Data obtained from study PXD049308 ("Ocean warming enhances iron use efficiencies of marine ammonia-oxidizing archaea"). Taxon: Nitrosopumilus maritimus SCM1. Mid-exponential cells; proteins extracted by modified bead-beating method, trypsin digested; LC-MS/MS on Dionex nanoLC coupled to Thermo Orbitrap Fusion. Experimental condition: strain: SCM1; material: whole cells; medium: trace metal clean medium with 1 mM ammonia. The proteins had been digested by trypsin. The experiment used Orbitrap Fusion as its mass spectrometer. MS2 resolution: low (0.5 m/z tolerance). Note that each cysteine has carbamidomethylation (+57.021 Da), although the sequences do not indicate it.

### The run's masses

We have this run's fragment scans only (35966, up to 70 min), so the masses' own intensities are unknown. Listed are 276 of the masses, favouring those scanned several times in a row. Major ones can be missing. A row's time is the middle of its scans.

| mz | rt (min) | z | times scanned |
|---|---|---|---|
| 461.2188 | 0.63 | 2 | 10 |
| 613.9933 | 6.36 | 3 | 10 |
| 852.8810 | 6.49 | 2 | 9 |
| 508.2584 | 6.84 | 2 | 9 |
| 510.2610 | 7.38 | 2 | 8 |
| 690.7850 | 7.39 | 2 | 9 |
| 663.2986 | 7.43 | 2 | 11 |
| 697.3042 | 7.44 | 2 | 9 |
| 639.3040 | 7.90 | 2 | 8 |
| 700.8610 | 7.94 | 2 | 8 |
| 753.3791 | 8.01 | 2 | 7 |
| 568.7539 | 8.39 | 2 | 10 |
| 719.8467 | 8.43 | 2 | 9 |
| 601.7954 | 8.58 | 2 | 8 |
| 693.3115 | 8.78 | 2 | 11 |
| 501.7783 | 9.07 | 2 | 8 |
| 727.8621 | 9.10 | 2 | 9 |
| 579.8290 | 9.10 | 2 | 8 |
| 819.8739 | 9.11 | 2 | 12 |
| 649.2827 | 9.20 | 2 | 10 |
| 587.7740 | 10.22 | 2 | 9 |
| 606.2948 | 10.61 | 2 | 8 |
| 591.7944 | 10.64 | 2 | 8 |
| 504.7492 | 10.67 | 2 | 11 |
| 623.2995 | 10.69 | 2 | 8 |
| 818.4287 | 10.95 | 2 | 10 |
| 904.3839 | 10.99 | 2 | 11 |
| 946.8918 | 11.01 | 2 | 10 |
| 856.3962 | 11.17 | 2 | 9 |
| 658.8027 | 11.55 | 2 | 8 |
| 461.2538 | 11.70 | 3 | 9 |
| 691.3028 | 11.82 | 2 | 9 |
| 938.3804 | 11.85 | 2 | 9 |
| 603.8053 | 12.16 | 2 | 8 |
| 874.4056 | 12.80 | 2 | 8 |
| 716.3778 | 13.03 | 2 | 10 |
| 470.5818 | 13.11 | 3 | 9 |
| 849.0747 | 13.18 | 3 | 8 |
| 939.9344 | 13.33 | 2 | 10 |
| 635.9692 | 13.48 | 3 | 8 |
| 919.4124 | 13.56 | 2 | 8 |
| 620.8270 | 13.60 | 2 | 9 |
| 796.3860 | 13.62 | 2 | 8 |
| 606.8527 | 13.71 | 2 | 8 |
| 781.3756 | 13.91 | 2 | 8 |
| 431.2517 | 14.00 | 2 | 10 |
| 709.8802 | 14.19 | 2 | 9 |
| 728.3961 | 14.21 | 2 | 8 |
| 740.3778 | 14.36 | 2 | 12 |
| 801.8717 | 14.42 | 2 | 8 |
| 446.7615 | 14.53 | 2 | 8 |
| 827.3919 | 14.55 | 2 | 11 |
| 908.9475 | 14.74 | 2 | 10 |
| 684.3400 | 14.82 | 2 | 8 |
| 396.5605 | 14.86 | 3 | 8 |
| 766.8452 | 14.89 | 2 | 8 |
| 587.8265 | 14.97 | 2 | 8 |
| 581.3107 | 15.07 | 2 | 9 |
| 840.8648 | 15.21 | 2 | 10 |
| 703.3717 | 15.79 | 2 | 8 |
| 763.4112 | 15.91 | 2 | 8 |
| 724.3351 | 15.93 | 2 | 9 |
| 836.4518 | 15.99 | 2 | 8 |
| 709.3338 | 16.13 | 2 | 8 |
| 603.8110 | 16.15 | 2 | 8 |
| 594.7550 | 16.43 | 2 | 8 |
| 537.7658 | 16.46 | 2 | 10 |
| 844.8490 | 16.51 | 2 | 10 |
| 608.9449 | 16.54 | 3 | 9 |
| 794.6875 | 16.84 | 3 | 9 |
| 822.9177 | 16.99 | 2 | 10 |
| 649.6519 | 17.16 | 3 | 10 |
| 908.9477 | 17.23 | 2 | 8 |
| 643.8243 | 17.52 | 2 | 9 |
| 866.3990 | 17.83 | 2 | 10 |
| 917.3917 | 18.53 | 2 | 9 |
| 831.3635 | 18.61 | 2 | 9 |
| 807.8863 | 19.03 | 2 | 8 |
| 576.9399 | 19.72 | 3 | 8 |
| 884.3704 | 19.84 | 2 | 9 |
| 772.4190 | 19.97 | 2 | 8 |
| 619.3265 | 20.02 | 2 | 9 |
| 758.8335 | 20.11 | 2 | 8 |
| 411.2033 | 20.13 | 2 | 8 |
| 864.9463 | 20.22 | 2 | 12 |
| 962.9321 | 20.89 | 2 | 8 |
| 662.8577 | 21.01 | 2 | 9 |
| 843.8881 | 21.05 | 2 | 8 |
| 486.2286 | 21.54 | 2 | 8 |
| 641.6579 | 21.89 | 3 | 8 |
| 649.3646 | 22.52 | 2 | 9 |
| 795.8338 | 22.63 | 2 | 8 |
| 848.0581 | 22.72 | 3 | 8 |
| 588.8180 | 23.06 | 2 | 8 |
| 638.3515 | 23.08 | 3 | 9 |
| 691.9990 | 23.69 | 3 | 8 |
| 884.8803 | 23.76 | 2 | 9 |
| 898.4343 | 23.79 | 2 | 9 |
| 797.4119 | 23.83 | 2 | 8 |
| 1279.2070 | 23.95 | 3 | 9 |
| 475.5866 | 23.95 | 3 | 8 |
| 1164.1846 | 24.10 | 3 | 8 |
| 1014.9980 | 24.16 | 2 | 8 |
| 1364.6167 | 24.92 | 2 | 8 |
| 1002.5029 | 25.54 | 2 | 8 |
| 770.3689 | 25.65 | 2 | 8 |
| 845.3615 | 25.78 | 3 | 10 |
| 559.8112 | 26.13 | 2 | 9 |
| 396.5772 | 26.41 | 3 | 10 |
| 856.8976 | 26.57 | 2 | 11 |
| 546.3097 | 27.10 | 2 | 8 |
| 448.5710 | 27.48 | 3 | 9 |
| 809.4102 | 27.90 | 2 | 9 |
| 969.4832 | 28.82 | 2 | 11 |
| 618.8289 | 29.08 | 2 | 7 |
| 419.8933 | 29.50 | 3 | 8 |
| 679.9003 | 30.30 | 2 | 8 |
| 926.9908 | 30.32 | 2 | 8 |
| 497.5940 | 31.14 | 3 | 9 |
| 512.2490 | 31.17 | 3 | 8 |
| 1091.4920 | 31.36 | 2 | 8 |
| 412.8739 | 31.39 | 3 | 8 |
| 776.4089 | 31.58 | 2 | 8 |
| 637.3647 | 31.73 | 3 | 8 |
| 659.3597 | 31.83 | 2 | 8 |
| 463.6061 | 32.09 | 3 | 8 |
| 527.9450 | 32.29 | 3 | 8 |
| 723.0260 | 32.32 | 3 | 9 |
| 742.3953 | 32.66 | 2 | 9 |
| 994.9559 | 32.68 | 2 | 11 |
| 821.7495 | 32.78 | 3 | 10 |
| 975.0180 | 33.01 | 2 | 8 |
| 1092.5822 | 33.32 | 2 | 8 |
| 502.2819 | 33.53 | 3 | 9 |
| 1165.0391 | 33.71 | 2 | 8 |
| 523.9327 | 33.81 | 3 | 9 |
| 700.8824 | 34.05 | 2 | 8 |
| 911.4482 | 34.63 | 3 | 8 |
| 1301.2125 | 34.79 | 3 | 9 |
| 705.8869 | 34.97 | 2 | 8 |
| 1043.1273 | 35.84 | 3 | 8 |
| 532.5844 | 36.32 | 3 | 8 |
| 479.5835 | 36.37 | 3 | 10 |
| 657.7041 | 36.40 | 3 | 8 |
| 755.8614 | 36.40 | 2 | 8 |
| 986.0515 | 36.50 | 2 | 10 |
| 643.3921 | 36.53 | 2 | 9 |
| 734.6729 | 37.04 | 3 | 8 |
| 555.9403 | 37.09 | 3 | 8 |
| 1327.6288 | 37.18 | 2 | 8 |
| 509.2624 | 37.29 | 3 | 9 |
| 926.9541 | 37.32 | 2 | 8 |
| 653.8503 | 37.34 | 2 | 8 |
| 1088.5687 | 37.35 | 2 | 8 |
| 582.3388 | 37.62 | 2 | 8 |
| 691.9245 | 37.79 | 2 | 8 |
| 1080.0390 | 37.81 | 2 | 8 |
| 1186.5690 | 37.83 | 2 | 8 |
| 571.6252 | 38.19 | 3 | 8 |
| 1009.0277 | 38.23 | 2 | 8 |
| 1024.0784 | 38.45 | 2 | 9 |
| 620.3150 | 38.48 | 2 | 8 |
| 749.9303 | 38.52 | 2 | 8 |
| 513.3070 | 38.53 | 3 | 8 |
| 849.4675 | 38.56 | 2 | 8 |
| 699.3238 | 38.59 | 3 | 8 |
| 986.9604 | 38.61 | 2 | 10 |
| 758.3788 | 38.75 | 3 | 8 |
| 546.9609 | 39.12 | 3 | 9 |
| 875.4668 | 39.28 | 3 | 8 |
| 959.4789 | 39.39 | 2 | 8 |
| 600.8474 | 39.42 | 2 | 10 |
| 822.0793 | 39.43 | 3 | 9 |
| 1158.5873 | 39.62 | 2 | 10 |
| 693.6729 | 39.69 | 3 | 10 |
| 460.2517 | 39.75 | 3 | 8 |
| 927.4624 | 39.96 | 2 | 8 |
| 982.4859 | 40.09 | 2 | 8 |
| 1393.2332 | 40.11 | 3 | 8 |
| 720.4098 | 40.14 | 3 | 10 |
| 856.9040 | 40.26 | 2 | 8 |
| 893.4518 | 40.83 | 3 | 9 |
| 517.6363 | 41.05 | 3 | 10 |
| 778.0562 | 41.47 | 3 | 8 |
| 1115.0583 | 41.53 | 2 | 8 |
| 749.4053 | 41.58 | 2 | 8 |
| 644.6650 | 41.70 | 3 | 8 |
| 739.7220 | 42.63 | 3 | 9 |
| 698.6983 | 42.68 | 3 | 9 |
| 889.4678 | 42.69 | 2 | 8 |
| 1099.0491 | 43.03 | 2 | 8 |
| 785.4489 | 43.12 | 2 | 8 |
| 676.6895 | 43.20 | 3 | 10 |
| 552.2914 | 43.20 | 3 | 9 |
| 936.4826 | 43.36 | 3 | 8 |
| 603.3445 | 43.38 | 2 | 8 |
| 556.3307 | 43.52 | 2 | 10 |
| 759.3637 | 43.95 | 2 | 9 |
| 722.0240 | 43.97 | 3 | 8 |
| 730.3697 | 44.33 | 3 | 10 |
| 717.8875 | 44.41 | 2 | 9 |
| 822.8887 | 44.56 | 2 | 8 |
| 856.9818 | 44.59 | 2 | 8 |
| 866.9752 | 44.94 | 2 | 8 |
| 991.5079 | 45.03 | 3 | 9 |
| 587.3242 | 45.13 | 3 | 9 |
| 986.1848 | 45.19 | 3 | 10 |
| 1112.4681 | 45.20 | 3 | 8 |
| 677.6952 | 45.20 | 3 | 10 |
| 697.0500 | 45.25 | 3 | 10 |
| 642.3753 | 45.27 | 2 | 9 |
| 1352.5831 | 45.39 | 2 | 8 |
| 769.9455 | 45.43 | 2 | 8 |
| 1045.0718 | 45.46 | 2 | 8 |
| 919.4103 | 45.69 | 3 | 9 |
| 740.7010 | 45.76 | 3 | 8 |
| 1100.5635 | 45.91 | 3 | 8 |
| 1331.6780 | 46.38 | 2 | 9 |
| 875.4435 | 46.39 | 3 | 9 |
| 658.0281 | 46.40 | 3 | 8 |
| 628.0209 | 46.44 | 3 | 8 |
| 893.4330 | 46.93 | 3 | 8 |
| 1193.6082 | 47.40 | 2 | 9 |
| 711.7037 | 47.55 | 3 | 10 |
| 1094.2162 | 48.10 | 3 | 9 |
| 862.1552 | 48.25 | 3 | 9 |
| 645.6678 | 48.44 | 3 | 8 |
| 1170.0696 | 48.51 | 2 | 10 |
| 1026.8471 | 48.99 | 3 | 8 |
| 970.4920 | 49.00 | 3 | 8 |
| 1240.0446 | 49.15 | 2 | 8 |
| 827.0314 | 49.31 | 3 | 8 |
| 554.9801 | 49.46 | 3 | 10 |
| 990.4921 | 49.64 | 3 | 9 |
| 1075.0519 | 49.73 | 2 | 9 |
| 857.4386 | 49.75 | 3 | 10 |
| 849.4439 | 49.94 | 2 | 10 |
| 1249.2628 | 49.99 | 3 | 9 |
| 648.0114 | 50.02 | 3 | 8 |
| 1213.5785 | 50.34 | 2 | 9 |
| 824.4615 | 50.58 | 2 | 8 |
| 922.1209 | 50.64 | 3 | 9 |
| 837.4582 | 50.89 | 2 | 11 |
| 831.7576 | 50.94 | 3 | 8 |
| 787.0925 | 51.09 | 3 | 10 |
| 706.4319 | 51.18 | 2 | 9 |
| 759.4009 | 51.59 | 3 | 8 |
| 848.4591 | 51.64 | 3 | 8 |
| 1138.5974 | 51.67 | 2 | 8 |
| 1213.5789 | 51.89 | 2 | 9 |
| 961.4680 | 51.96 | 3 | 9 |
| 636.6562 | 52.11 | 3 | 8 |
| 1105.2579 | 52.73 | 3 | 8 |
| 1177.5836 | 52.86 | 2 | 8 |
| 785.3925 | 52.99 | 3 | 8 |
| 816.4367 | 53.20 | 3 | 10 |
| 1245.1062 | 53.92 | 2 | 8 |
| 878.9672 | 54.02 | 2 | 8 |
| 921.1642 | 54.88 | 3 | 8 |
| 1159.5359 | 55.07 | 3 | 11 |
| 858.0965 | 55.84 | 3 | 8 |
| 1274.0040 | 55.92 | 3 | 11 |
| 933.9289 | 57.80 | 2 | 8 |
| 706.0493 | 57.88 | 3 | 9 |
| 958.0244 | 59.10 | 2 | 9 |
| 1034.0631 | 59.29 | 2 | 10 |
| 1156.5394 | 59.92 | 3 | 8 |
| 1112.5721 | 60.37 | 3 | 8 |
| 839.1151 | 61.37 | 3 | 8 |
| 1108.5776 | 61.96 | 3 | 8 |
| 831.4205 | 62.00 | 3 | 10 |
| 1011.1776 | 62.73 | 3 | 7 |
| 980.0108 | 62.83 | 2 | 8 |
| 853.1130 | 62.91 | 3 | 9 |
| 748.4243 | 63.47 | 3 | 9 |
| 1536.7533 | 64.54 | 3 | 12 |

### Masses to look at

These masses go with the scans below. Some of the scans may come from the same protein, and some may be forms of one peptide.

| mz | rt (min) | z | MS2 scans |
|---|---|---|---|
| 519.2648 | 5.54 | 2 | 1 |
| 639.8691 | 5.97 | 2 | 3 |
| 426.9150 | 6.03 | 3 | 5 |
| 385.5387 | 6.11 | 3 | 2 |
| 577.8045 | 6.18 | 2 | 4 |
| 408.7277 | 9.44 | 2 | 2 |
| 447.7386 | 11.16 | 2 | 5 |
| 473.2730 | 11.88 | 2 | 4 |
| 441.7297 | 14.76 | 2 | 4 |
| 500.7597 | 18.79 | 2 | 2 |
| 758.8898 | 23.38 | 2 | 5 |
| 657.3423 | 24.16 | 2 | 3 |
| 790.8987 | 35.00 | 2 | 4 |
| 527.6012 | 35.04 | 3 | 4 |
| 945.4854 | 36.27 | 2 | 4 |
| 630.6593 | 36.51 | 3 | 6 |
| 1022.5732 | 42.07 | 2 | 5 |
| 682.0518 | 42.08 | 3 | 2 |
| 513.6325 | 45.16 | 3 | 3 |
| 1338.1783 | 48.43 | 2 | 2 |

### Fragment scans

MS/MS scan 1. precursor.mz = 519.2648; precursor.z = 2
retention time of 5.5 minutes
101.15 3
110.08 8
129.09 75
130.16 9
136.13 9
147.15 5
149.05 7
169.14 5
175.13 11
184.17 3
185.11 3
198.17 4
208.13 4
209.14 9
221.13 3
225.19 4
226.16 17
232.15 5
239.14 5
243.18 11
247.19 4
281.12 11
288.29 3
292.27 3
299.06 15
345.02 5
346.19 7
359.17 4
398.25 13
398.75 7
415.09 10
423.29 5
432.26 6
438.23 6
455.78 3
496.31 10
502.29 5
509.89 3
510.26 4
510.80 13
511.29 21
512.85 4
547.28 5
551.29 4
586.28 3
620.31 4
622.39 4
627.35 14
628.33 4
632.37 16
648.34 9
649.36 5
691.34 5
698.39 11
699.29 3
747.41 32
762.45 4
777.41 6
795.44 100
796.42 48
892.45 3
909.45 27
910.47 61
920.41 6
Peaks accounted for: y1 +R (175.13); y4 +GYT (496.31); y5 +M (627.35); y6 +A (698.39); y7 +P (795.44); y7(2+) (398.25); y8 +N (909.45); b2 +KN (243.18); b7 (762.45); y7-18 (777.41); y8-17 (892.45); b2-18 (225.19); b2-17 (226.16); a1 (101.15); precursor-18(2+) (510.26); imm Y (136.13); y5 iso1 (628.33); y6 iso1 (699.29); y7 iso1 (796.42)
Sequence: KNPAMGYTR (confidence 0.99)
Source protein: Uncharacterized protein (Nmar_0469, A9A179)

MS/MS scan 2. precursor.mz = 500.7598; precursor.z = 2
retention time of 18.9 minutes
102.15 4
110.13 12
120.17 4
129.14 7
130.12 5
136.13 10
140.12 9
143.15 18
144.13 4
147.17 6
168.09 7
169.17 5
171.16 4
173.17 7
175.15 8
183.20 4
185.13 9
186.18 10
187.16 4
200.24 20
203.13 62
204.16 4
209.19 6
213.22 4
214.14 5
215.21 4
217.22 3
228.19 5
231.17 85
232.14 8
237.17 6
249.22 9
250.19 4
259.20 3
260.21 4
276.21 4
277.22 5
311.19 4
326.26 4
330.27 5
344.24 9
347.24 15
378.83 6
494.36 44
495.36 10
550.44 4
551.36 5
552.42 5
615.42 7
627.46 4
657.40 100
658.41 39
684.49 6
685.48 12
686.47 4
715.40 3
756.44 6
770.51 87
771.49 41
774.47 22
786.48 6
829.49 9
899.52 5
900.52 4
Peaks accounted for: y1 +R (175.15); y2 +T (276.21); y3 +A (347.24); y4 +F (494.36); y5 +Y (657.40); y6 +I (770.51); y7 +E (899.52); b2 +TE (231.17); b3 +I (344.24); y2-17 (259.20); y3-17 (330.27); b2-18 (213.22); b3-18 (326.26); a2 (203.13); imm F (120.17); imm Y (136.13); y4 iso1 (495.36); y5 iso1 (658.41); y6 iso1 (771.49)
Sequence: TEIYFATR (confidence 0.99)
Source protein: 30S ribosomal protein S9 (Nmar_0425, A9A5C2)

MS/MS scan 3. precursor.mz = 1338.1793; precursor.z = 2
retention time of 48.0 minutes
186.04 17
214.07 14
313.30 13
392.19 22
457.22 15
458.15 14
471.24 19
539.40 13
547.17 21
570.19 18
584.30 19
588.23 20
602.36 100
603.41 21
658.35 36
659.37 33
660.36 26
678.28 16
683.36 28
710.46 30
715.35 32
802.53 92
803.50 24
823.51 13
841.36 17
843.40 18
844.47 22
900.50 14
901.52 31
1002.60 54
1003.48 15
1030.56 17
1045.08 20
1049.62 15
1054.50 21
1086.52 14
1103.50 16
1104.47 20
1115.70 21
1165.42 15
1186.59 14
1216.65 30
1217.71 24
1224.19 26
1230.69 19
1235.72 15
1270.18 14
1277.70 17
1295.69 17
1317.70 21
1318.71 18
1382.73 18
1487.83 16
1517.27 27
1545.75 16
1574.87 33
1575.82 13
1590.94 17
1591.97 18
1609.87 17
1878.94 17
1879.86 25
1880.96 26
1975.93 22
Peaks accounted for: y5 (602.36); y6 +I (715.35); y7 +S (802.53); y8 +V (901.52); y9 +T (1002.60); y10 +I (1115.70); y11 +D (1230.69); y13 +QE (1487.83); y14 +S (1574.87); y15(2+) +L (844.47); y23(2+) (1216.65); b7 (588.23); y5-18 (584.30); b6-18 (457.22); b7-18 (570.19); b8-18 (683.36); y5 iso1 (603.41); y7 iso1 (803.50); y9 iso1 (1003.48); y14 iso1 (1575.82)
Sequence: VSGGSSIIGDDLSQEDITVSIQDAIR (confidence 0.90)
Source protein: Fructose-bisphosphate aldolase (Nmar_1078, A9A4J6)

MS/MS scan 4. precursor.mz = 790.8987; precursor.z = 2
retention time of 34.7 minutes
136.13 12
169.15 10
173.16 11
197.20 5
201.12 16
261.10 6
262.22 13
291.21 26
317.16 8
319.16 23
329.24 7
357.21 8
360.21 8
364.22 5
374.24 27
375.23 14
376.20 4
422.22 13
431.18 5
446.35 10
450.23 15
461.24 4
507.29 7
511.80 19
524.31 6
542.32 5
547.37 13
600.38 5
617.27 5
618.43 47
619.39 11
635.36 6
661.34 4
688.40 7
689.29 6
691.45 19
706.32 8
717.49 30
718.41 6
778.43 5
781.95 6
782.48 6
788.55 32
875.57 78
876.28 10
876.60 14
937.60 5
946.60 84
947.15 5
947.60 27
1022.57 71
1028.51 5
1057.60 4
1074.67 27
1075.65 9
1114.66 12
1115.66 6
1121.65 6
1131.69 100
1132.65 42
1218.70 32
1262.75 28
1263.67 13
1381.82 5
Peaks accounted for: y2 +SR (262.22); y4 +AI (446.35); y5 +T (547.37); y6 +A (618.43); y7 +V (717.49); y8 +A (788.55); y9 +S (875.57); y10 +A (946.60); y11 +Q (1074.67); y12 +G (1131.69); y13 +M (1262.75); b4 (319.16); b5 +M (450.23); b6 +G (507.29); b7 +Q (635.36); b8 +A (706.32); y3-18 (357.21); y6-18 (600.38); y11-17 (1057.60); y12-17 (1114.66); b7-18 (617.27); b8-18 (688.40); a4 (291.21); a5 (422.22); precursor-18(2+) (781.95); y6 iso1 (619.39); y7 iso1 (718.41); y11 iso1 (1075.65); y12-17 iso1 (1115.66); y12 iso1 (1132.65); y13 iso1 (1263.67)
Sequence: GGGFMGQASAVATAISR (confidence 0.99)
Source protein: 30S ribosomal protein S9 (Nmar_0425, A9A5C2)

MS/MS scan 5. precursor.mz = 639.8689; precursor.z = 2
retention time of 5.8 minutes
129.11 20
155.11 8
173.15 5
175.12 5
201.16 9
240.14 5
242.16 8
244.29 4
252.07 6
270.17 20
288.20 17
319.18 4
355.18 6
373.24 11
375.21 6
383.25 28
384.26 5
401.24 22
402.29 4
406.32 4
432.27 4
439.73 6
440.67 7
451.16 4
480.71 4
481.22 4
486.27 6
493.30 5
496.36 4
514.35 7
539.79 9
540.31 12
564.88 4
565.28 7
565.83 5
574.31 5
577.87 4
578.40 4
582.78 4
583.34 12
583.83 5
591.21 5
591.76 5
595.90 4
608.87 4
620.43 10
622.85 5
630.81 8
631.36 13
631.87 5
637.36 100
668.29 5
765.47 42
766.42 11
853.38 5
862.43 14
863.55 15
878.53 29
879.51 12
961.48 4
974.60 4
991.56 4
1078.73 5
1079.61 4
Peaks accounted for: y1 +R (175.12); y4 +HNN (540.31); y5 +P (637.36); y5(2+) (319.18); y6 +K (765.47); y7 +I (878.53); y8 +I (991.56); y9 +S (1078.73); y9(2+) (539.79); y10(2+) +S (583.34); b2 +LS (201.16); b3 +S (288.20); b4 +I (401.24); b5 +I (514.35); y8-17 (974.60); b3-18 (270.17); b4-18 (383.25); a2 (173.15); a4 (373.24); b4 iso1 (402.29); y6 iso1 (766.42); y7 iso1 (879.51); y9 iso1 (1079.61)
Sequence: LSSIIKPHNNR (confidence 0.99)
Source protein: Fructose-bisphosphate aldolase (Nmar_1078, A9A4J6)

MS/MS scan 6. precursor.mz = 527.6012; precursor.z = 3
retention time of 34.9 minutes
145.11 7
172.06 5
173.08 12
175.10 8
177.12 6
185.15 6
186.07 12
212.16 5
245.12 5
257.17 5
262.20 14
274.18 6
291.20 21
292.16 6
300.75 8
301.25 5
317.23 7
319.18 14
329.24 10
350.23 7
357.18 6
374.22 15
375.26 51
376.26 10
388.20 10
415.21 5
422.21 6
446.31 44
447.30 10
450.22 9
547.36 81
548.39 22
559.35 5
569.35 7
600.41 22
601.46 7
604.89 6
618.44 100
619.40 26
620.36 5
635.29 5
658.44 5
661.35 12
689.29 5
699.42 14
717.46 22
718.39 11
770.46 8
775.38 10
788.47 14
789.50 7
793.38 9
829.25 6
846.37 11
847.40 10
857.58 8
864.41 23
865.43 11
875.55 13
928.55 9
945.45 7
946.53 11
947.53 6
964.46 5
The same neutral mass as scan 4, in a different charge state and at about the same time. Shared peaks include that scan's y2, y4, y5, y6, y7, y8, y9 and y10.
Peaks accounted for: y1 +R (175.10); y2 +S (262.20); y3 +I (375.26); y4 +A (446.31); y5 +T (547.36); y5(2+) (274.18); y6 +A (618.44); y7 +V (717.46); y8 +A (788.47); y9 +S (875.55); y10 +A (946.53); b3 +GGG (172.06); b4 +F (319.18); b5 +M (450.22); b7 +GQ (635.29); b9 +AS (793.38); b10 +A (864.41); y2-17 (245.12); y3-18 (357.18); y6-18 (600.41); y7-18 (699.42); y8-18 (770.46); y10-18 (928.55); b8-17 (689.29); b9-18 (775.38); b9-18(2+) (388.20); b10-18 (846.37); b11-18 (945.45); b13-18(2+) (559.35); a4 (291.20); a5 (422.21); y3 iso1 (376.26); y4 iso1 (447.30); y5 iso1 (548.39); y6 iso1 (619.40); y7 iso1 (718.39); y8 iso1 (789.50); b10 iso1 (865.43); y10 iso1 (947.53)
Sequence: GGGFMGQASAVATAISR (confidence 0.99)
Source protein: 30S ribosomal protein S9 (Nmar_0425, A9A5C2)

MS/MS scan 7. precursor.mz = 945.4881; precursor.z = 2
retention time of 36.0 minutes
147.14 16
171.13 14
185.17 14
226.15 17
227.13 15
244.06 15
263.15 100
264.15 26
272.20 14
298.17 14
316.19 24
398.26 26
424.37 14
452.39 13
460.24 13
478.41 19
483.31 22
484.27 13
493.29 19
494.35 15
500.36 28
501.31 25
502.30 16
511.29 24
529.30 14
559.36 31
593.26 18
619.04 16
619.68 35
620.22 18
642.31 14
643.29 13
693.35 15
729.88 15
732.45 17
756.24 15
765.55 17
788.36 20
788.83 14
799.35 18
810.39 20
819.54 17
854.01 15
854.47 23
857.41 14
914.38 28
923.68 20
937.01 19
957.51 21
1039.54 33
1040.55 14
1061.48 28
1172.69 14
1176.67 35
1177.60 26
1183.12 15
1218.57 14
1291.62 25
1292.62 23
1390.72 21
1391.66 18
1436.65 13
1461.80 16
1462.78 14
Peaks accounted for: y4 (502.30); y5 +G (559.36); y7 +FL (819.54); y9 +GY (1039.54); y10 +H (1176.67); y11 +D (1291.62); y12 +V (1390.72); y13 +A (1461.80); b2 +AL (185.17); b3 +M (316.19); b5 +LA (500.36); b11 (1218.57); b3-18 (298.17); y9 iso1 (1040.55); y10 iso1 (1177.60); y11 iso1 (1292.62); y12 iso1 (1391.66); y13 iso1 (1462.78)
Sequence: ALMLAVDHGYFLGPTER (confidence 0.99)
Source protein: Fructose-bisphosphate aldolase (Nmar_1078, A9A4J6)

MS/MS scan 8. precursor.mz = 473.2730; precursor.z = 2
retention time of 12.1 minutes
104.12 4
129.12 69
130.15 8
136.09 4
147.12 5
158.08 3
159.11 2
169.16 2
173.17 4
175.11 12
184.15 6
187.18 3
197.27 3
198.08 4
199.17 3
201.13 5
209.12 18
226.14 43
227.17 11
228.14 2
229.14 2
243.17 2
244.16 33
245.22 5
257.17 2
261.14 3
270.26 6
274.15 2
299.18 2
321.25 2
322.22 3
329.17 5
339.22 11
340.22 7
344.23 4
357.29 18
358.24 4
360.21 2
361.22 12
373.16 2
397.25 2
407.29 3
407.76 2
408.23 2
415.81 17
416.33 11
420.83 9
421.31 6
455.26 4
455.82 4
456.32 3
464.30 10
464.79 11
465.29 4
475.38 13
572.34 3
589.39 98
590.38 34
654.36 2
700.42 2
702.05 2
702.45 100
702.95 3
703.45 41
Peaks accounted for: y1 +R (175.11); y2 +V (274.15); y3 +S (361.22); y5 +DI (589.39); y6 +I (702.45); y7(2+) +K (415.81); b2 +DK (244.16); b3 +I (357.29); y1-17 (158.08); y2-17 (257.17); y3-17 (344.23); y5-17 (572.34); b2-18 (226.14); b3-18 (339.22); b4-17 (455.26); b6-18 (654.36); a3 (329.17); precursor-18(2+) (464.30); b3 iso1 (358.24); y5 iso1 (590.38)
Sequence: DKIDISVR (confidence 0.99)
Source protein: 30S ribosomal protein S9 (Nmar_0425, A9A5C2)

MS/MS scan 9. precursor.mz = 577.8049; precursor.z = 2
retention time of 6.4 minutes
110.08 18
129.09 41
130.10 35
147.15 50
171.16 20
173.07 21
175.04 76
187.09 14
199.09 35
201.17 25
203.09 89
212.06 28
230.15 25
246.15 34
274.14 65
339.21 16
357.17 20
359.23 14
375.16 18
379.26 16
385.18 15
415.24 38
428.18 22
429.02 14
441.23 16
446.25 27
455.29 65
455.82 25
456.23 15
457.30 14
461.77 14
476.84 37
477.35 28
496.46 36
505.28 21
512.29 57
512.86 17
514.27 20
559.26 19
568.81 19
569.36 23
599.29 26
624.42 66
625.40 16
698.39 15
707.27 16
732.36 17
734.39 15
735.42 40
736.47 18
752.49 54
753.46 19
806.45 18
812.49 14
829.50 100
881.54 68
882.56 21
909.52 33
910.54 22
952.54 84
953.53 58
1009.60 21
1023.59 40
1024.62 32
Peaks accounted for: y1 +K (147.15); y3 +IV (359.23); y4 +H (496.46); y6 +GA (624.42); y7 +Q (752.49); y8 +E (881.54); y8(2+) (441.23); y9 +A (952.54); y9(2+) (476.84); y10 +A (1023.59); y10(2+) (512.29); b2 +MA (203.09); b3 +A (274.14); b9 (909.52); b9(2+) (455.29); y1-18 (129.09); b4-18 (385.18); b5-17 (514.27); a2 (175.04); a4 (375.16); a3 or y2 (246.15); precursor-18(2+) (568.81); imm H (110.08); y6 iso1 (625.40); y7 iso1 (753.46); y8 iso1 (882.56); b9 iso1 (910.54); y9 iso1 (953.53); y10 iso1 (1024.62)
Sequence: MAAEQGAHIVK (confidence 0.99)
Source protein: Fructose-bisphosphate aldolase (Nmar_1078, A9A4J6)

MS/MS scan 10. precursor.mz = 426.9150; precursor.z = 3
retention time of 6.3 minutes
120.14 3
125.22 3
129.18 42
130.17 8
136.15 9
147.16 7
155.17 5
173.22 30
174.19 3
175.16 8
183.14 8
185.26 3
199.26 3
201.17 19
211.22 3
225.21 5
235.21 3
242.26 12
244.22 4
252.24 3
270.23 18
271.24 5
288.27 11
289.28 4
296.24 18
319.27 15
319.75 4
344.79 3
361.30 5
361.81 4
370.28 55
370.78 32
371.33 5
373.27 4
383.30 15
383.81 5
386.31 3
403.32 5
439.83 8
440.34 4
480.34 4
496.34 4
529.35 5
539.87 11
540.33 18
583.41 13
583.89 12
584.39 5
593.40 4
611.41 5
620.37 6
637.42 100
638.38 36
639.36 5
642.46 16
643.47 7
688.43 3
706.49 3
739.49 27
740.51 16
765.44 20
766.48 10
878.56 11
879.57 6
Same neutral mass as scan 5, at another charge. Shared peaks include that scan's y1, y4, y5, y5(2+), y6, y7, y9(2+) and y10(2+).
Peaks accounted for: y1 +R (175.16); y3 +NN (403.32); y4 +H (540.33); y5 +P (637.42); y5(2+) (319.27); y6 +K (765.44); y7 +I (878.56); y7(2+) (439.83); y9(2+) +SI (539.87); y10(2+) +S (583.41); b2 +LS (201.17); b3 +S (288.27); b6 +IIK (642.46); b7 +P (739.49); b7(2+) (370.28); y5-17 (620.37); b2-18 (183.14); b3-18 (270.23); a2 (173.22); y6(2+) or b4-18 (383.30); y5 iso1 (638.38); b6 iso1 (643.47); b7 iso1 (740.51); y6 iso1 (766.48); y7 iso1 (879.57)
Sequence: LSSIIKPHNNR (confidence 0.99)
Source protein: Fructose-bisphosphate aldolase (Nmar_1078, A9A4J6)

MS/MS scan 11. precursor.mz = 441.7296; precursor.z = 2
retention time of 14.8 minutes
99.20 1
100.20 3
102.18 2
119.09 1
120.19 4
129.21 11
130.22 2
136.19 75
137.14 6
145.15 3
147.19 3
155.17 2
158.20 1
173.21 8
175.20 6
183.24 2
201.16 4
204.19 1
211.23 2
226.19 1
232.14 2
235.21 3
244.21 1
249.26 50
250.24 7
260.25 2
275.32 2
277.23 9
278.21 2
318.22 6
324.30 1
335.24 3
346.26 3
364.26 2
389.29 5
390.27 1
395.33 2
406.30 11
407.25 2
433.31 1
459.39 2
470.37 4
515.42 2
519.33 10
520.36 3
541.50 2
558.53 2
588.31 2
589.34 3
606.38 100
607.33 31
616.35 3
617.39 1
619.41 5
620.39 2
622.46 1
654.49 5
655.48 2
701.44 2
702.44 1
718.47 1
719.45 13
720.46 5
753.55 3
Peaks accounted for: y1 +R (175.20); y2 +C (335.24); y3 +A (406.30); y4 +L (519.33); y5 +S (606.38); y6 +L (719.45); b2 +YL (277.23); b3 +S (364.26); y2-17 (318.22); y3-17 (389.29); y5-18 (588.31); y5-17 (589.34); y6-18 (701.44); b3-18 (346.26); b4-18 (459.39); a2 (249.26); y3-17 iso1 (390.27); y3 iso1 (407.25); y5 iso1 (607.33); y6 iso1 (720.46)
Sequence: YLSLACR (confidence 0.99)
Source protein: Fructose-bisphosphate aldolase (Nmar_1078, A9A4J6)

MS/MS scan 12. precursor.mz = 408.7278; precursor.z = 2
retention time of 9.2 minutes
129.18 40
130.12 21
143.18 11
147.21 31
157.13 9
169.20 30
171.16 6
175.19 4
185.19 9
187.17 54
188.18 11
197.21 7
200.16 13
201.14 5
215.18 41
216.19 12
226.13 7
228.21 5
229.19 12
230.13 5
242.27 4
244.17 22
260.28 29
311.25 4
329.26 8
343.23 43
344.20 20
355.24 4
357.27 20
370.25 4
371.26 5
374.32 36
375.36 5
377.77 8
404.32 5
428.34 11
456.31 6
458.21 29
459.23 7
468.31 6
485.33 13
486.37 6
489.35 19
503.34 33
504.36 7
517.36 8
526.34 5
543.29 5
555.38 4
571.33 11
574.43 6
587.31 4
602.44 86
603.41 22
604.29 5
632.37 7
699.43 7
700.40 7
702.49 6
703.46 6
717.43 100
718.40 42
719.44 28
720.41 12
Peaks accounted for: y1 +K (147.21); y2 +I (260.28); y3 +N (374.32); y4 +E (503.34); y5 +V (602.44); y6 +D (717.43); b2 +VD (215.18); y1-18 (129.18); y2-18 (242.27); y3-17 (357.27); y4-18 (485.33); y6-18 (699.43); y6-17 (700.40); b2-18 (197.21); a2 (187.17); y3 iso1 (375.36); y4 iso1 (504.36); y5 iso1 (603.41); y6 iso1 (718.40)
Sequence: VDVENIK (confidence 0.99)
Source protein: DSBA oxidoreductase (Nmar_0655, A9A3C2)

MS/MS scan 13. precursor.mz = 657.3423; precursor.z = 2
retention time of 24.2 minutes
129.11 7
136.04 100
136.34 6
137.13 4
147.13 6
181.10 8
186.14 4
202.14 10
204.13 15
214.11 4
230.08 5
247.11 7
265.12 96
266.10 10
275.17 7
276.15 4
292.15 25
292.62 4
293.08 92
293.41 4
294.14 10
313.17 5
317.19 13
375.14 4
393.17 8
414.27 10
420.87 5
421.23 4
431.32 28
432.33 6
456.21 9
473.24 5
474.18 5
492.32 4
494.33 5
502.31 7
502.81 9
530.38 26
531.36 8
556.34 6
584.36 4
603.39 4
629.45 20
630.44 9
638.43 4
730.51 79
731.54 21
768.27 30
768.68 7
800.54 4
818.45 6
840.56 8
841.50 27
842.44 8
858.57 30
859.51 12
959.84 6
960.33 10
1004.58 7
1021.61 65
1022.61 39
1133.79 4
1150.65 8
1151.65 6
Peaks accounted for: y1 +K (147.13); y2 +G (204.13); y3 +L (317.19); y4 +N (431.32); y5 +V (530.38); y6 +V (629.45); y7 +T (730.51); y8 +Q (858.57); y9 +Y (1021.61); y10 +E (1150.65); b2 +YE (293.08); b3 +Y (456.21); b4 +Q (584.36); y1-18 (129.11); y2-18 (186.14); y4-17 (414.27); y8-18 (840.56); y8-17 (841.50); y9-17 (1004.58); b2-18 (275.17); a2 (265.12); a4 (556.34); y4 iso1 (432.33); y5 iso1 (531.36); y6 iso1 (630.44); y7 iso1 (731.54); y8-17 iso1 (842.44); y8 iso1 (859.51); y9 iso1 (1022.61); y10 iso1 (1151.65)
Sequence: YEYQTVVNLGK (confidence 0.99)
Source protein: Fructose-bisphosphate aldolase (Nmar_1078, A9A4J6)

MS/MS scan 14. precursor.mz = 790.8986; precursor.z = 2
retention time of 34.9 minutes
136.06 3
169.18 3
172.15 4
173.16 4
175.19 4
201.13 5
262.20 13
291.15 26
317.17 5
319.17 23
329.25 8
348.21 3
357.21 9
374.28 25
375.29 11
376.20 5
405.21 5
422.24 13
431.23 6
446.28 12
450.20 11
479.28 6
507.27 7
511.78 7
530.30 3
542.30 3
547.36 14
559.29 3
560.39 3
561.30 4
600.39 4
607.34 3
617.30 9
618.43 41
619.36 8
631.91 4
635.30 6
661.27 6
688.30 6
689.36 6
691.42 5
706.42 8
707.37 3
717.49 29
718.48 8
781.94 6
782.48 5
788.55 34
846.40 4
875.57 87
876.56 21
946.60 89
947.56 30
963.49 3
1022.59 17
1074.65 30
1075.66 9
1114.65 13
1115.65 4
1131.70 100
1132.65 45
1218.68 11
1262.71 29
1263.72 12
The same precursor as scan 4 and at about the same time. Recurring here: scan 4's y6, y7, y8, y9, y10, y11, y12 and y13.
Peaks accounted for: y1 +R (175.19); y2 +S (262.20); y3 +I (375.29); y4 +A (446.28); y5 +T (547.36); y6 +A (618.43); y7 +V (717.49); y8 +A (788.55); y9 +S (875.57); y10 +A (946.60); y11 +Q (1074.65); y12 +G (1131.70); y13 +M (1262.71); y13(2+) (631.91); b3 +GGG (172.15); b4 +F (319.17); b5 +M (450.20); b6 +G (507.27); b7 +Q (635.30); b8 +A (706.42); b11 +SAV (963.49); y3-18 (357.21); y5-17 (530.30); y6-18 (600.39); y12-17 (1114.65); b7-18 (617.30); b8-18 (688.30); b10-18 (846.40); a4 (291.15); a5 (422.24); a6 (479.28); a7 (607.34); precursor-18(2+) (781.94); y6 iso1 (619.36); b8 iso1 (707.37); y7 iso1 (718.48); y9 iso1 (876.56); y10 iso1 (947.56); y11 iso1 (1075.66); y12-17 iso1 (1115.65); y12 iso1 (1132.65); y13 iso1 (1263.72)
Sequence: GGGFMGQASAVATAISR (confidence 0.99)
Source protein: 30S ribosomal protein S9 (Nmar_0425, A9A5C2)

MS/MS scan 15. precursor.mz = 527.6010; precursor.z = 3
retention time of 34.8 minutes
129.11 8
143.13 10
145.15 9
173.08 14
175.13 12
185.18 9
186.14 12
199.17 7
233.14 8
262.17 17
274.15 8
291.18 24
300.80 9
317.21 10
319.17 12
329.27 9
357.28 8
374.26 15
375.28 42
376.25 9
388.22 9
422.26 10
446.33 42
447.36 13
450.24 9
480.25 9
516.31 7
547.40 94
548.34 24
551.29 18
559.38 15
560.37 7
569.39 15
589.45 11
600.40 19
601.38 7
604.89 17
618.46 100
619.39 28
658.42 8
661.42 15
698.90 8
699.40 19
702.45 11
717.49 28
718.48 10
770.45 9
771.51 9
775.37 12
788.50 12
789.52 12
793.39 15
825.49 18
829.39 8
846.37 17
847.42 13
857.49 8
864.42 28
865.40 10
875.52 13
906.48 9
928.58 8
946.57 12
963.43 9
Same precursor as scan 6 and at about the same time. Recurring here: that scan's y3, y4, y5, y6, y7, y8, y9 and y10.
Peaks accounted for: y1 +R (175.13); y2 +S (262.17); y3 +I (375.28); y4 +A (446.33); y5 +T (547.40); y6 +A (618.46); y7 +V (717.49); y8 +A (788.50); y9 +S (875.52); y10 +A (946.57); b4 (319.17); b5 +M (450.24); b9 (793.39); b10 +A (864.42); b11 +V (963.43); y3-18 (357.28); y6-18 (600.40); y8-17 (771.51); b9-18 (775.37); b9-18(2+) (388.22); b10-18 (846.37); a4 (291.18); a5 (422.26); y3 iso1 (376.25); y4 iso1 (447.36); y5 iso1 (548.34); y6 iso1 (619.39); y7 iso1 (718.48); b10 iso1 (865.40)
Sequence: GGGFMGQASAVATAISR (confidence 0.99)
Source protein: 30S ribosomal protein S9 (Nmar_0425, A9A5C2)

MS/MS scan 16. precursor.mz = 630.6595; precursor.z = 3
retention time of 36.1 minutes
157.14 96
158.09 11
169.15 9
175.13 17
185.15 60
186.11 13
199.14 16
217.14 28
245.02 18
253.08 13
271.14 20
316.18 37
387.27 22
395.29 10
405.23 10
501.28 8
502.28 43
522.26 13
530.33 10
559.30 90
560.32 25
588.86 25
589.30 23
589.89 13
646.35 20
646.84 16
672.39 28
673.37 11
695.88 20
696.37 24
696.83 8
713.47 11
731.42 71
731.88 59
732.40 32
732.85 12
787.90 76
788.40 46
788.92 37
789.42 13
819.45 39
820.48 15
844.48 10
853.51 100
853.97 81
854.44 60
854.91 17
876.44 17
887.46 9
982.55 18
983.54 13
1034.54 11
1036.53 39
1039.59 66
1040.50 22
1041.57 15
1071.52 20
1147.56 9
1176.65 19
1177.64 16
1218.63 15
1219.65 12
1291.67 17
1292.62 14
Same neutral mass as scan 7, in a different charge state and at about the same time. Recurring here: that scan's b3, b11, y4, y5, y7, y9, y10 and y11.
Peaks accounted for: y1 +R (175.13); y3 +TE (405.23); y4 +P (502.28); y5 +G (559.30); y6 +L (672.39); y7 +F (819.45); y8 +Y (982.55); y9 +G (1039.59); y10 +H (1176.65); y10(2+) (588.86); y11 +D (1291.67); y11(2+) (646.35); y12(2+) +V (695.88); y13(2+) +A (731.42); y14(2+) +L (787.90); y15(2+) +M (853.51); b2 +AL (185.15); b3 +M (316.18); b10 (1071.52); b11 +F (1218.63); y15-18(2+) (844.48); a2 or y1-18 (157.14); y5 iso1 (560.32); y6 iso1 (673.37); y7 iso1 (820.48); y8 iso1 (983.54); y9 iso1 (1040.50); y10 iso1 (1177.64); b11 iso1 (1219.65); y11 iso1 (1292.62)
Sequence: ALMLAVDHGYFLGPTER (confidence 0.99)
Source protein: Fructose-bisphosphate aldolase (Nmar_1078, A9A4J6)

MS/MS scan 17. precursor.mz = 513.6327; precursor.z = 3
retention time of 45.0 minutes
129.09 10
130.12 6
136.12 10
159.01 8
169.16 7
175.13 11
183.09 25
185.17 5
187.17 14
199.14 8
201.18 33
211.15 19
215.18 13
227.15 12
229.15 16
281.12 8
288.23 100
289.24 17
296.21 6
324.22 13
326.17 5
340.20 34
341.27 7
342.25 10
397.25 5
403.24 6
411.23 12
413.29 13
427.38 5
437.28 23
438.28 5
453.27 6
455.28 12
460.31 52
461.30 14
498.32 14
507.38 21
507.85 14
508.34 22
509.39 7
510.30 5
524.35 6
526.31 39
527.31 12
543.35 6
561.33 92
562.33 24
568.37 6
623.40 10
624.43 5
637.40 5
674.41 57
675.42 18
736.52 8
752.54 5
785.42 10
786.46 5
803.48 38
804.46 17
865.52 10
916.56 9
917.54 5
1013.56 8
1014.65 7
Peaks accounted for: y1 +R (175.13); y2 +L (288.23); y3 +D (403.24); y4 +G (460.31); y5 +T (561.33); y5(2+) (281.12); y6 +I (674.41); y7 +E (803.48); y8 +L (916.56); y9 +P (1013.56); y9(2+) (507.38); b2 +EV (229.15); b3 +I (342.25); b4 +L (455.28); b5 +A (526.31); b6 +P (623.40); b7 +L (736.52); b8 +E (865.52); y7-18 (785.42); b2-18 (211.15); b3-18 (324.22); b4-18 (437.28); b5-18 (508.34); a2 (201.18); a5 or y9-18(2+) (498.32); b4-18 iso1 (438.28); y4 iso1 (461.30); b5-18 iso1 (509.39); b5 iso1 (527.31); y5 iso1 (562.33); b6 iso1 (624.43); y6 iso1 (675.42); y7 iso1 (804.46); y8 iso1 (917.54)
Sequence: EVILAPLEITGDLR (confidence 0.99)
Source protein: 30S ribosomal protein S9 (Nmar_0425, A9A5C2)

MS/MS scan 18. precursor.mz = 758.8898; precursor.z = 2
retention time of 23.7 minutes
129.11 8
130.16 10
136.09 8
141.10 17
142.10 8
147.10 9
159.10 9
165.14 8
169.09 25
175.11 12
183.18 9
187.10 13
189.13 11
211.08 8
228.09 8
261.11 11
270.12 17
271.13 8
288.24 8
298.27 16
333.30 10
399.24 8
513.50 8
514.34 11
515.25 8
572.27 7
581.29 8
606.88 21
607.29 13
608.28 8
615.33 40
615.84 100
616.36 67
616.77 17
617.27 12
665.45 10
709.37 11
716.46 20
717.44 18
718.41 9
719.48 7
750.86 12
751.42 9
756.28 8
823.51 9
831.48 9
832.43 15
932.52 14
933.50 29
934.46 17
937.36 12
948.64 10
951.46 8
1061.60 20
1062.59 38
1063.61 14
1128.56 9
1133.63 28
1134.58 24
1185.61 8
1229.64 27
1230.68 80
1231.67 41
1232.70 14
Peaks accounted for: y1 +R (175.11); y5 (615.33); y6 +T (716.46); y7 +D (831.48); y8 +T (932.52); y9 +E (1061.60); b2 +TS (189.13); b3-18 (270.12); b3 or y2 (288.24); y11 or b12 (1229.64)
Sequence: TSVPAETDTPMVLR (confidence 0.99)
Source protein: Fructose-bisphosphate aldolase (Nmar_1078, A9A4J6)

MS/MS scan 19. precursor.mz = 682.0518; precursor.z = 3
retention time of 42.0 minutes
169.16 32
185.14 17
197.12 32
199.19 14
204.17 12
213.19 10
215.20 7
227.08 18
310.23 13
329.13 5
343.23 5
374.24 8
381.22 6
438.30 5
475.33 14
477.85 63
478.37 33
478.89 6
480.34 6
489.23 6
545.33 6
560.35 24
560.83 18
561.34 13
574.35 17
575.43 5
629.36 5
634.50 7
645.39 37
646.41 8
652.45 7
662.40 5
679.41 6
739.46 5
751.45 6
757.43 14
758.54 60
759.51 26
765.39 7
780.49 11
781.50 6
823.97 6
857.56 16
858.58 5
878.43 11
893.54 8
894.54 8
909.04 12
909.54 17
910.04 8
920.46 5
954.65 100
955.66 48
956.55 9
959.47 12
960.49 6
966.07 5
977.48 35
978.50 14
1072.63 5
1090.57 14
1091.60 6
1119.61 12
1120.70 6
Peaks accounted for: y2 +GK (204.17); y4 +AV (374.24); y5 +T (475.33); y6 +V (574.35); y7 +A (645.39); y8 +L (758.54); y9 +V (857.56); y10 +P (954.65); y10(2+) (477.85); y19(2+) (966.07); b2 +LV (213.19); b6 (629.36); b7 +Q (757.43); b8 +Y (920.46); b9 +G (977.48); b10 +I (1090.57); b7-18 (739.46); b9-18 (959.47); b10-18 (1072.63); a2 (185.14); y6 iso1 (575.43); y7 iso1 (646.41); y8 iso1 (759.51); y9 iso1 (858.58); y10 iso1 (955.66); b9 iso1 (978.50); b10 iso1 (1091.60)
Sequence: LVSEAEQYGIPVLAVTAVGK (confidence 0.99)
Source protein: Fructose-bisphosphate aldolase (Nmar_1078, A9A4J6)

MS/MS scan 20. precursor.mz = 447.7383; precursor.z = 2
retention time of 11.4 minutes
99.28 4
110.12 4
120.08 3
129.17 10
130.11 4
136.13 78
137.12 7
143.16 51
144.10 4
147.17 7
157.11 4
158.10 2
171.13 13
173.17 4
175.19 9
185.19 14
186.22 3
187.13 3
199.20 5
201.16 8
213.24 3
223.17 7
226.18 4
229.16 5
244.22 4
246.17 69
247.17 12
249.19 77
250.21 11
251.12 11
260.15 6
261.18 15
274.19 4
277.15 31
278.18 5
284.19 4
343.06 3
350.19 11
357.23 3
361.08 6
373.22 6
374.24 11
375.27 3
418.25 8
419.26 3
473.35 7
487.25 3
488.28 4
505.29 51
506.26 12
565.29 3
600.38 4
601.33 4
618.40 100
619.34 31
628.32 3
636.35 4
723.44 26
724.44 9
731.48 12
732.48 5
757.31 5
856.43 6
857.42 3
Peaks accounted for: y1 +R (175.19); y2 +A (246.17); y4 +GD (418.25); y5 +S (505.29); y6 +I (618.40); y7 +L (731.48); b2 +YL (277.15); y1-18 (157.11); y2-17 (229.16); y5-18 (487.25); y5-17 (488.28); y6-18 (600.38); a2 (249.19); y4 iso1 (419.26); y5 iso1 (506.26); y6 iso1 (619.34); y7 iso1 (732.48)
Sequence: YLISGDAR (confidence 0.99)
Source protein: 30S ribosomal protein S9 (Nmar_0425, A9A5C2)

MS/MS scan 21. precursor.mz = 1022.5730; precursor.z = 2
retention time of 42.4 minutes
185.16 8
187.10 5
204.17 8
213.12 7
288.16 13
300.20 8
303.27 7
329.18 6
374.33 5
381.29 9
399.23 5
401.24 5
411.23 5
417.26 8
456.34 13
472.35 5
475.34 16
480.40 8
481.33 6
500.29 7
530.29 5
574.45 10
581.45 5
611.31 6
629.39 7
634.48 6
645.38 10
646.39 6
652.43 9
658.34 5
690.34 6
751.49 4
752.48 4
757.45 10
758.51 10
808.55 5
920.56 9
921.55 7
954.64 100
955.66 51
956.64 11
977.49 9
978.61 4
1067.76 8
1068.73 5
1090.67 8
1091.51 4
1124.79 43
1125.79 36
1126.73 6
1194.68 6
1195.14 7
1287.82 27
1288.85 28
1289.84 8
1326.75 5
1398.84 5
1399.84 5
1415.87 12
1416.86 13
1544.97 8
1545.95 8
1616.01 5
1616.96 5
The same neutral mass as scan 19, at another charge and at about the same time. The peaks in common include scan 19's b10, y2, y4, y5, y6, y7, y8 and y10.
Peaks accounted for: y2 +GK (204.17); y3 +V (303.27); y4 +A (374.33); y5 +T (475.34); y6 +V (574.45); y7 +A (645.38); y8 +L (758.51); y10 +PV (954.64); y11 +I (1067.76); y12 +G (1124.79); y13 +Y (1287.82); y14 +Q (1415.87); y15 +E (1544.97); y16 +A (1616.01); y16(2+) (808.55); b2 +LV (213.12); b3 +S (300.20); b5 +EA (500.29); b6 +E (629.39); b7 +Q (757.45); b8 +Y (920.56); b9 +G (977.49); b10 +I (1090.67); b13 +PVL (1399.84); y2-17 (187.10); y14-17 (1398.84); b4-18 (411.23); b6-18 (611.31); a2 (185.16); a4 (401.24); a5 (472.35); b8 iso1 (921.55); y10 iso1 (955.66); b9 iso1 (978.61); y11 iso1 (1068.73); b10 iso1 (1091.51); y12 iso1 (1125.79); y14 iso1 (1416.86); y15 iso1 (1545.95); y16 iso1 (1616.96)
Sequence: LVSEAEQYGIPVLAVTAVGK (confidence 0.99)
Source protein: Fructose-bisphosphate aldolase (Nmar_1078, A9A4J6)

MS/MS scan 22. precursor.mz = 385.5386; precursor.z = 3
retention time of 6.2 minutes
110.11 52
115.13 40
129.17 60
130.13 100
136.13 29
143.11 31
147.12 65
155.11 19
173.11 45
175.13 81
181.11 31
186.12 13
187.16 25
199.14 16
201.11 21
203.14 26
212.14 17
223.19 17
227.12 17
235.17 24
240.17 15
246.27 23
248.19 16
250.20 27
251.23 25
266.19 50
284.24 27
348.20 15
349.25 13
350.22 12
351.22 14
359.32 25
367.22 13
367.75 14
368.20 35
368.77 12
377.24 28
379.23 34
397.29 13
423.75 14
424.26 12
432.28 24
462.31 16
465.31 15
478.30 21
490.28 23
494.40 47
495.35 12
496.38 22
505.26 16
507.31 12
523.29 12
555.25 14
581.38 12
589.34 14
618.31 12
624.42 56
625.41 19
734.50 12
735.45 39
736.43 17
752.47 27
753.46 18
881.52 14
Same neutral mass as scan 9, at another charge and at about the same time. The peaks in common include that scan's b2, y1, y3, y4, y6, y7 and y8.
Peaks accounted for: y1 +K (147.12); y2 +V (246.27); y3 +I (359.32); y4 +H (496.38); y5(2+) +A (284.24); y6 +G (624.42); y7 +Q (752.47); y8 +E (881.52); b2 +MA (203.14); b5(2+) +AEQ (266.19); y1-18 (129.17); y1-17 (130.13); y4-18 (478.30); a2 (175.13); imm H (110.11); y6 iso1 (625.41)
Sequence: MAAEQGAHIVK (confidence 0.99)
Source protein: Fructose-bisphosphate aldolase (Nmar_1078, A9A4J6)

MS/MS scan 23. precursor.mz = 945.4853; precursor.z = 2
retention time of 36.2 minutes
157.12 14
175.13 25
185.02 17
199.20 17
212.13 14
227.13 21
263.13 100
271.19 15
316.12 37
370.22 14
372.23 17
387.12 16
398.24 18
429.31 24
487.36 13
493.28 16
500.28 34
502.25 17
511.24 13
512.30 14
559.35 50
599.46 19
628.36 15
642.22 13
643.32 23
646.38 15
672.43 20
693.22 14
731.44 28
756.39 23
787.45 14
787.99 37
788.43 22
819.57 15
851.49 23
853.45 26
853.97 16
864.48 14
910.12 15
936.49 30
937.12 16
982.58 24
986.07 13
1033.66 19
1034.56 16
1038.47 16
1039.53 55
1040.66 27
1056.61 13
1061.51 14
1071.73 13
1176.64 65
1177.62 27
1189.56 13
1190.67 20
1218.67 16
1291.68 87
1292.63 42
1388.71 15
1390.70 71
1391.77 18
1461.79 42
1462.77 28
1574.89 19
The same neutral mass as scan 16, at another charge and at about the same time. Shared peaks include that scan's y8, y9, y10, y11, y11(2+), y13(2+), y14(2+) and y15(2+).
Peaks accounted for: y1 +R (175.13); y4 +PTE (502.25); y5 +G (559.35); y6 +L (672.43); y7 +F (819.57); y8 +Y (982.58); y9 +G (1039.53); y10 +H (1176.64); y11 +D (1291.68); y11(2+) (646.38); y12 +V (1390.70); y13 +A (1461.79); y13(2+) (731.44); y14 +L (1574.89); y14(2+) (787.99); y15(2+) +M (853.45); y16(2+) +L (910.12); b3 +ALM (316.12); b4 +L (429.31); b5 +A (500.28); b6 +V (599.46); b8 +DH (851.49); b11 +GYF (1218.67); b13 +LG (1388.71); a11 (1190.67); y1-18 or a2 (157.12); precursor-18(2+) (936.49); y9 iso1 (1040.66); y10 iso1 (1177.62); y11 iso1 (1292.63); y12 iso1 (1391.77); y13 iso1 (1462.77)
Sequence: ALMLAVDHGYFLGPTER (confidence 0.99)
Source protein: Fructose-bisphosphate aldolase (Nmar_1078, A9A4J6)

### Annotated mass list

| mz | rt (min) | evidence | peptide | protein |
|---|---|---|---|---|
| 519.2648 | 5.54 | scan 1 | KNPAMGYTR | Uncharacterized protein (A9A179) |
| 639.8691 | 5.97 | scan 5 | LSSIIKPHNNR | Fructose-bisphosphate aldolase (A9A4J6) |
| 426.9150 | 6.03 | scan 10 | LSSIIKPHNNR | Fructose-bisphosphate aldolase (A9A4J6) |
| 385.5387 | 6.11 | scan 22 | MAAEQGAHIVK | Fructose-bisphosphate aldolase (A9A4J6) |
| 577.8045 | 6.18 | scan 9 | MAAEQGAHIVK | Fructose-bisphosphate aldolase (A9A4J6) |
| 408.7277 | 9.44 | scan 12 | VDVENIK | DSBA oxidoreductase (A9A3C2) |
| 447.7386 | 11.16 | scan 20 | YLISGDAR | 30S ribosomal protein S9 (A9A5C2) |
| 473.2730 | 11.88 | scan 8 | DKIDISVR | 30S ribosomal protein S9 (A9A5C2) |
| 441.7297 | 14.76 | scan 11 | YLSLACR | Fructose-bisphosphate aldolase (A9A4J6) |
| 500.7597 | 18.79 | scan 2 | TEIYFATR | 30S ribosomal protein S9 (A9A5C2) |
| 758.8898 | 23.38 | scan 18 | TSVPAETDTPMVLR | Fructose-bisphosphate aldolase (A9A4J6) |
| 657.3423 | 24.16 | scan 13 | YEYQTVVNLGK | Fructose-bisphosphate aldolase (A9A4J6) |
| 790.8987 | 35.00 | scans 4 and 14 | GGGFMGQASAVATAISR | 30S ribosomal protein S9 (A9A5C2) |
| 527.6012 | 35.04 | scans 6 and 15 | GGGFMGQASAVATAISR | 30S ribosomal protein S9 (A9A5C2) |
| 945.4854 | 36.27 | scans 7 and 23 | ALMLAVDHGYFLGPTER | Fructose-bisphosphate aldolase (A9A4J6) |
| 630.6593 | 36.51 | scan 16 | ALMLAVDHGYFLGPTER | Fructose-bisphosphate aldolase (A9A4J6) |
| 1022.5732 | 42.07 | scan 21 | LVSEAEQYGIPVLAVTAVGK | Fructose-bisphosphate aldolase (A9A4J6) |
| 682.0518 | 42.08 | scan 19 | LVSEAEQYGIPVLAVTAVGK | Fructose-bisphosphate aldolase (A9A4J6) |
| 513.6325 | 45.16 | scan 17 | EVILAPLEITGDLR | 30S ribosomal protein S9 (A9A5C2) |
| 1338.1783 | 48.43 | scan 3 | VSGGSSIIGDDLSQEDITVSIQDAIR | Fructose-bisphosphate aldolase (A9A4J6) |

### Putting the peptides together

- Scans 2, 4, 6, 8, 14, 15, 17 and 20: 5 peptides of 30S ribosomal protein S9 (Nmar_0425, A9A5C2). These scans cover residues 6-13, 46-67, 70-86 and 121-128 of its 149 residues.
- Scans 3, 5, 7, 9, 10, 11, 13, 16, 18, 19, 21, 22 and 23: 8 peptides of Fructose-bisphosphate aldolase (Nmar_1078, A9A4J6). These scans cover residues 9-36, 63-102, 118-148 and 156-173 of its 331 residues.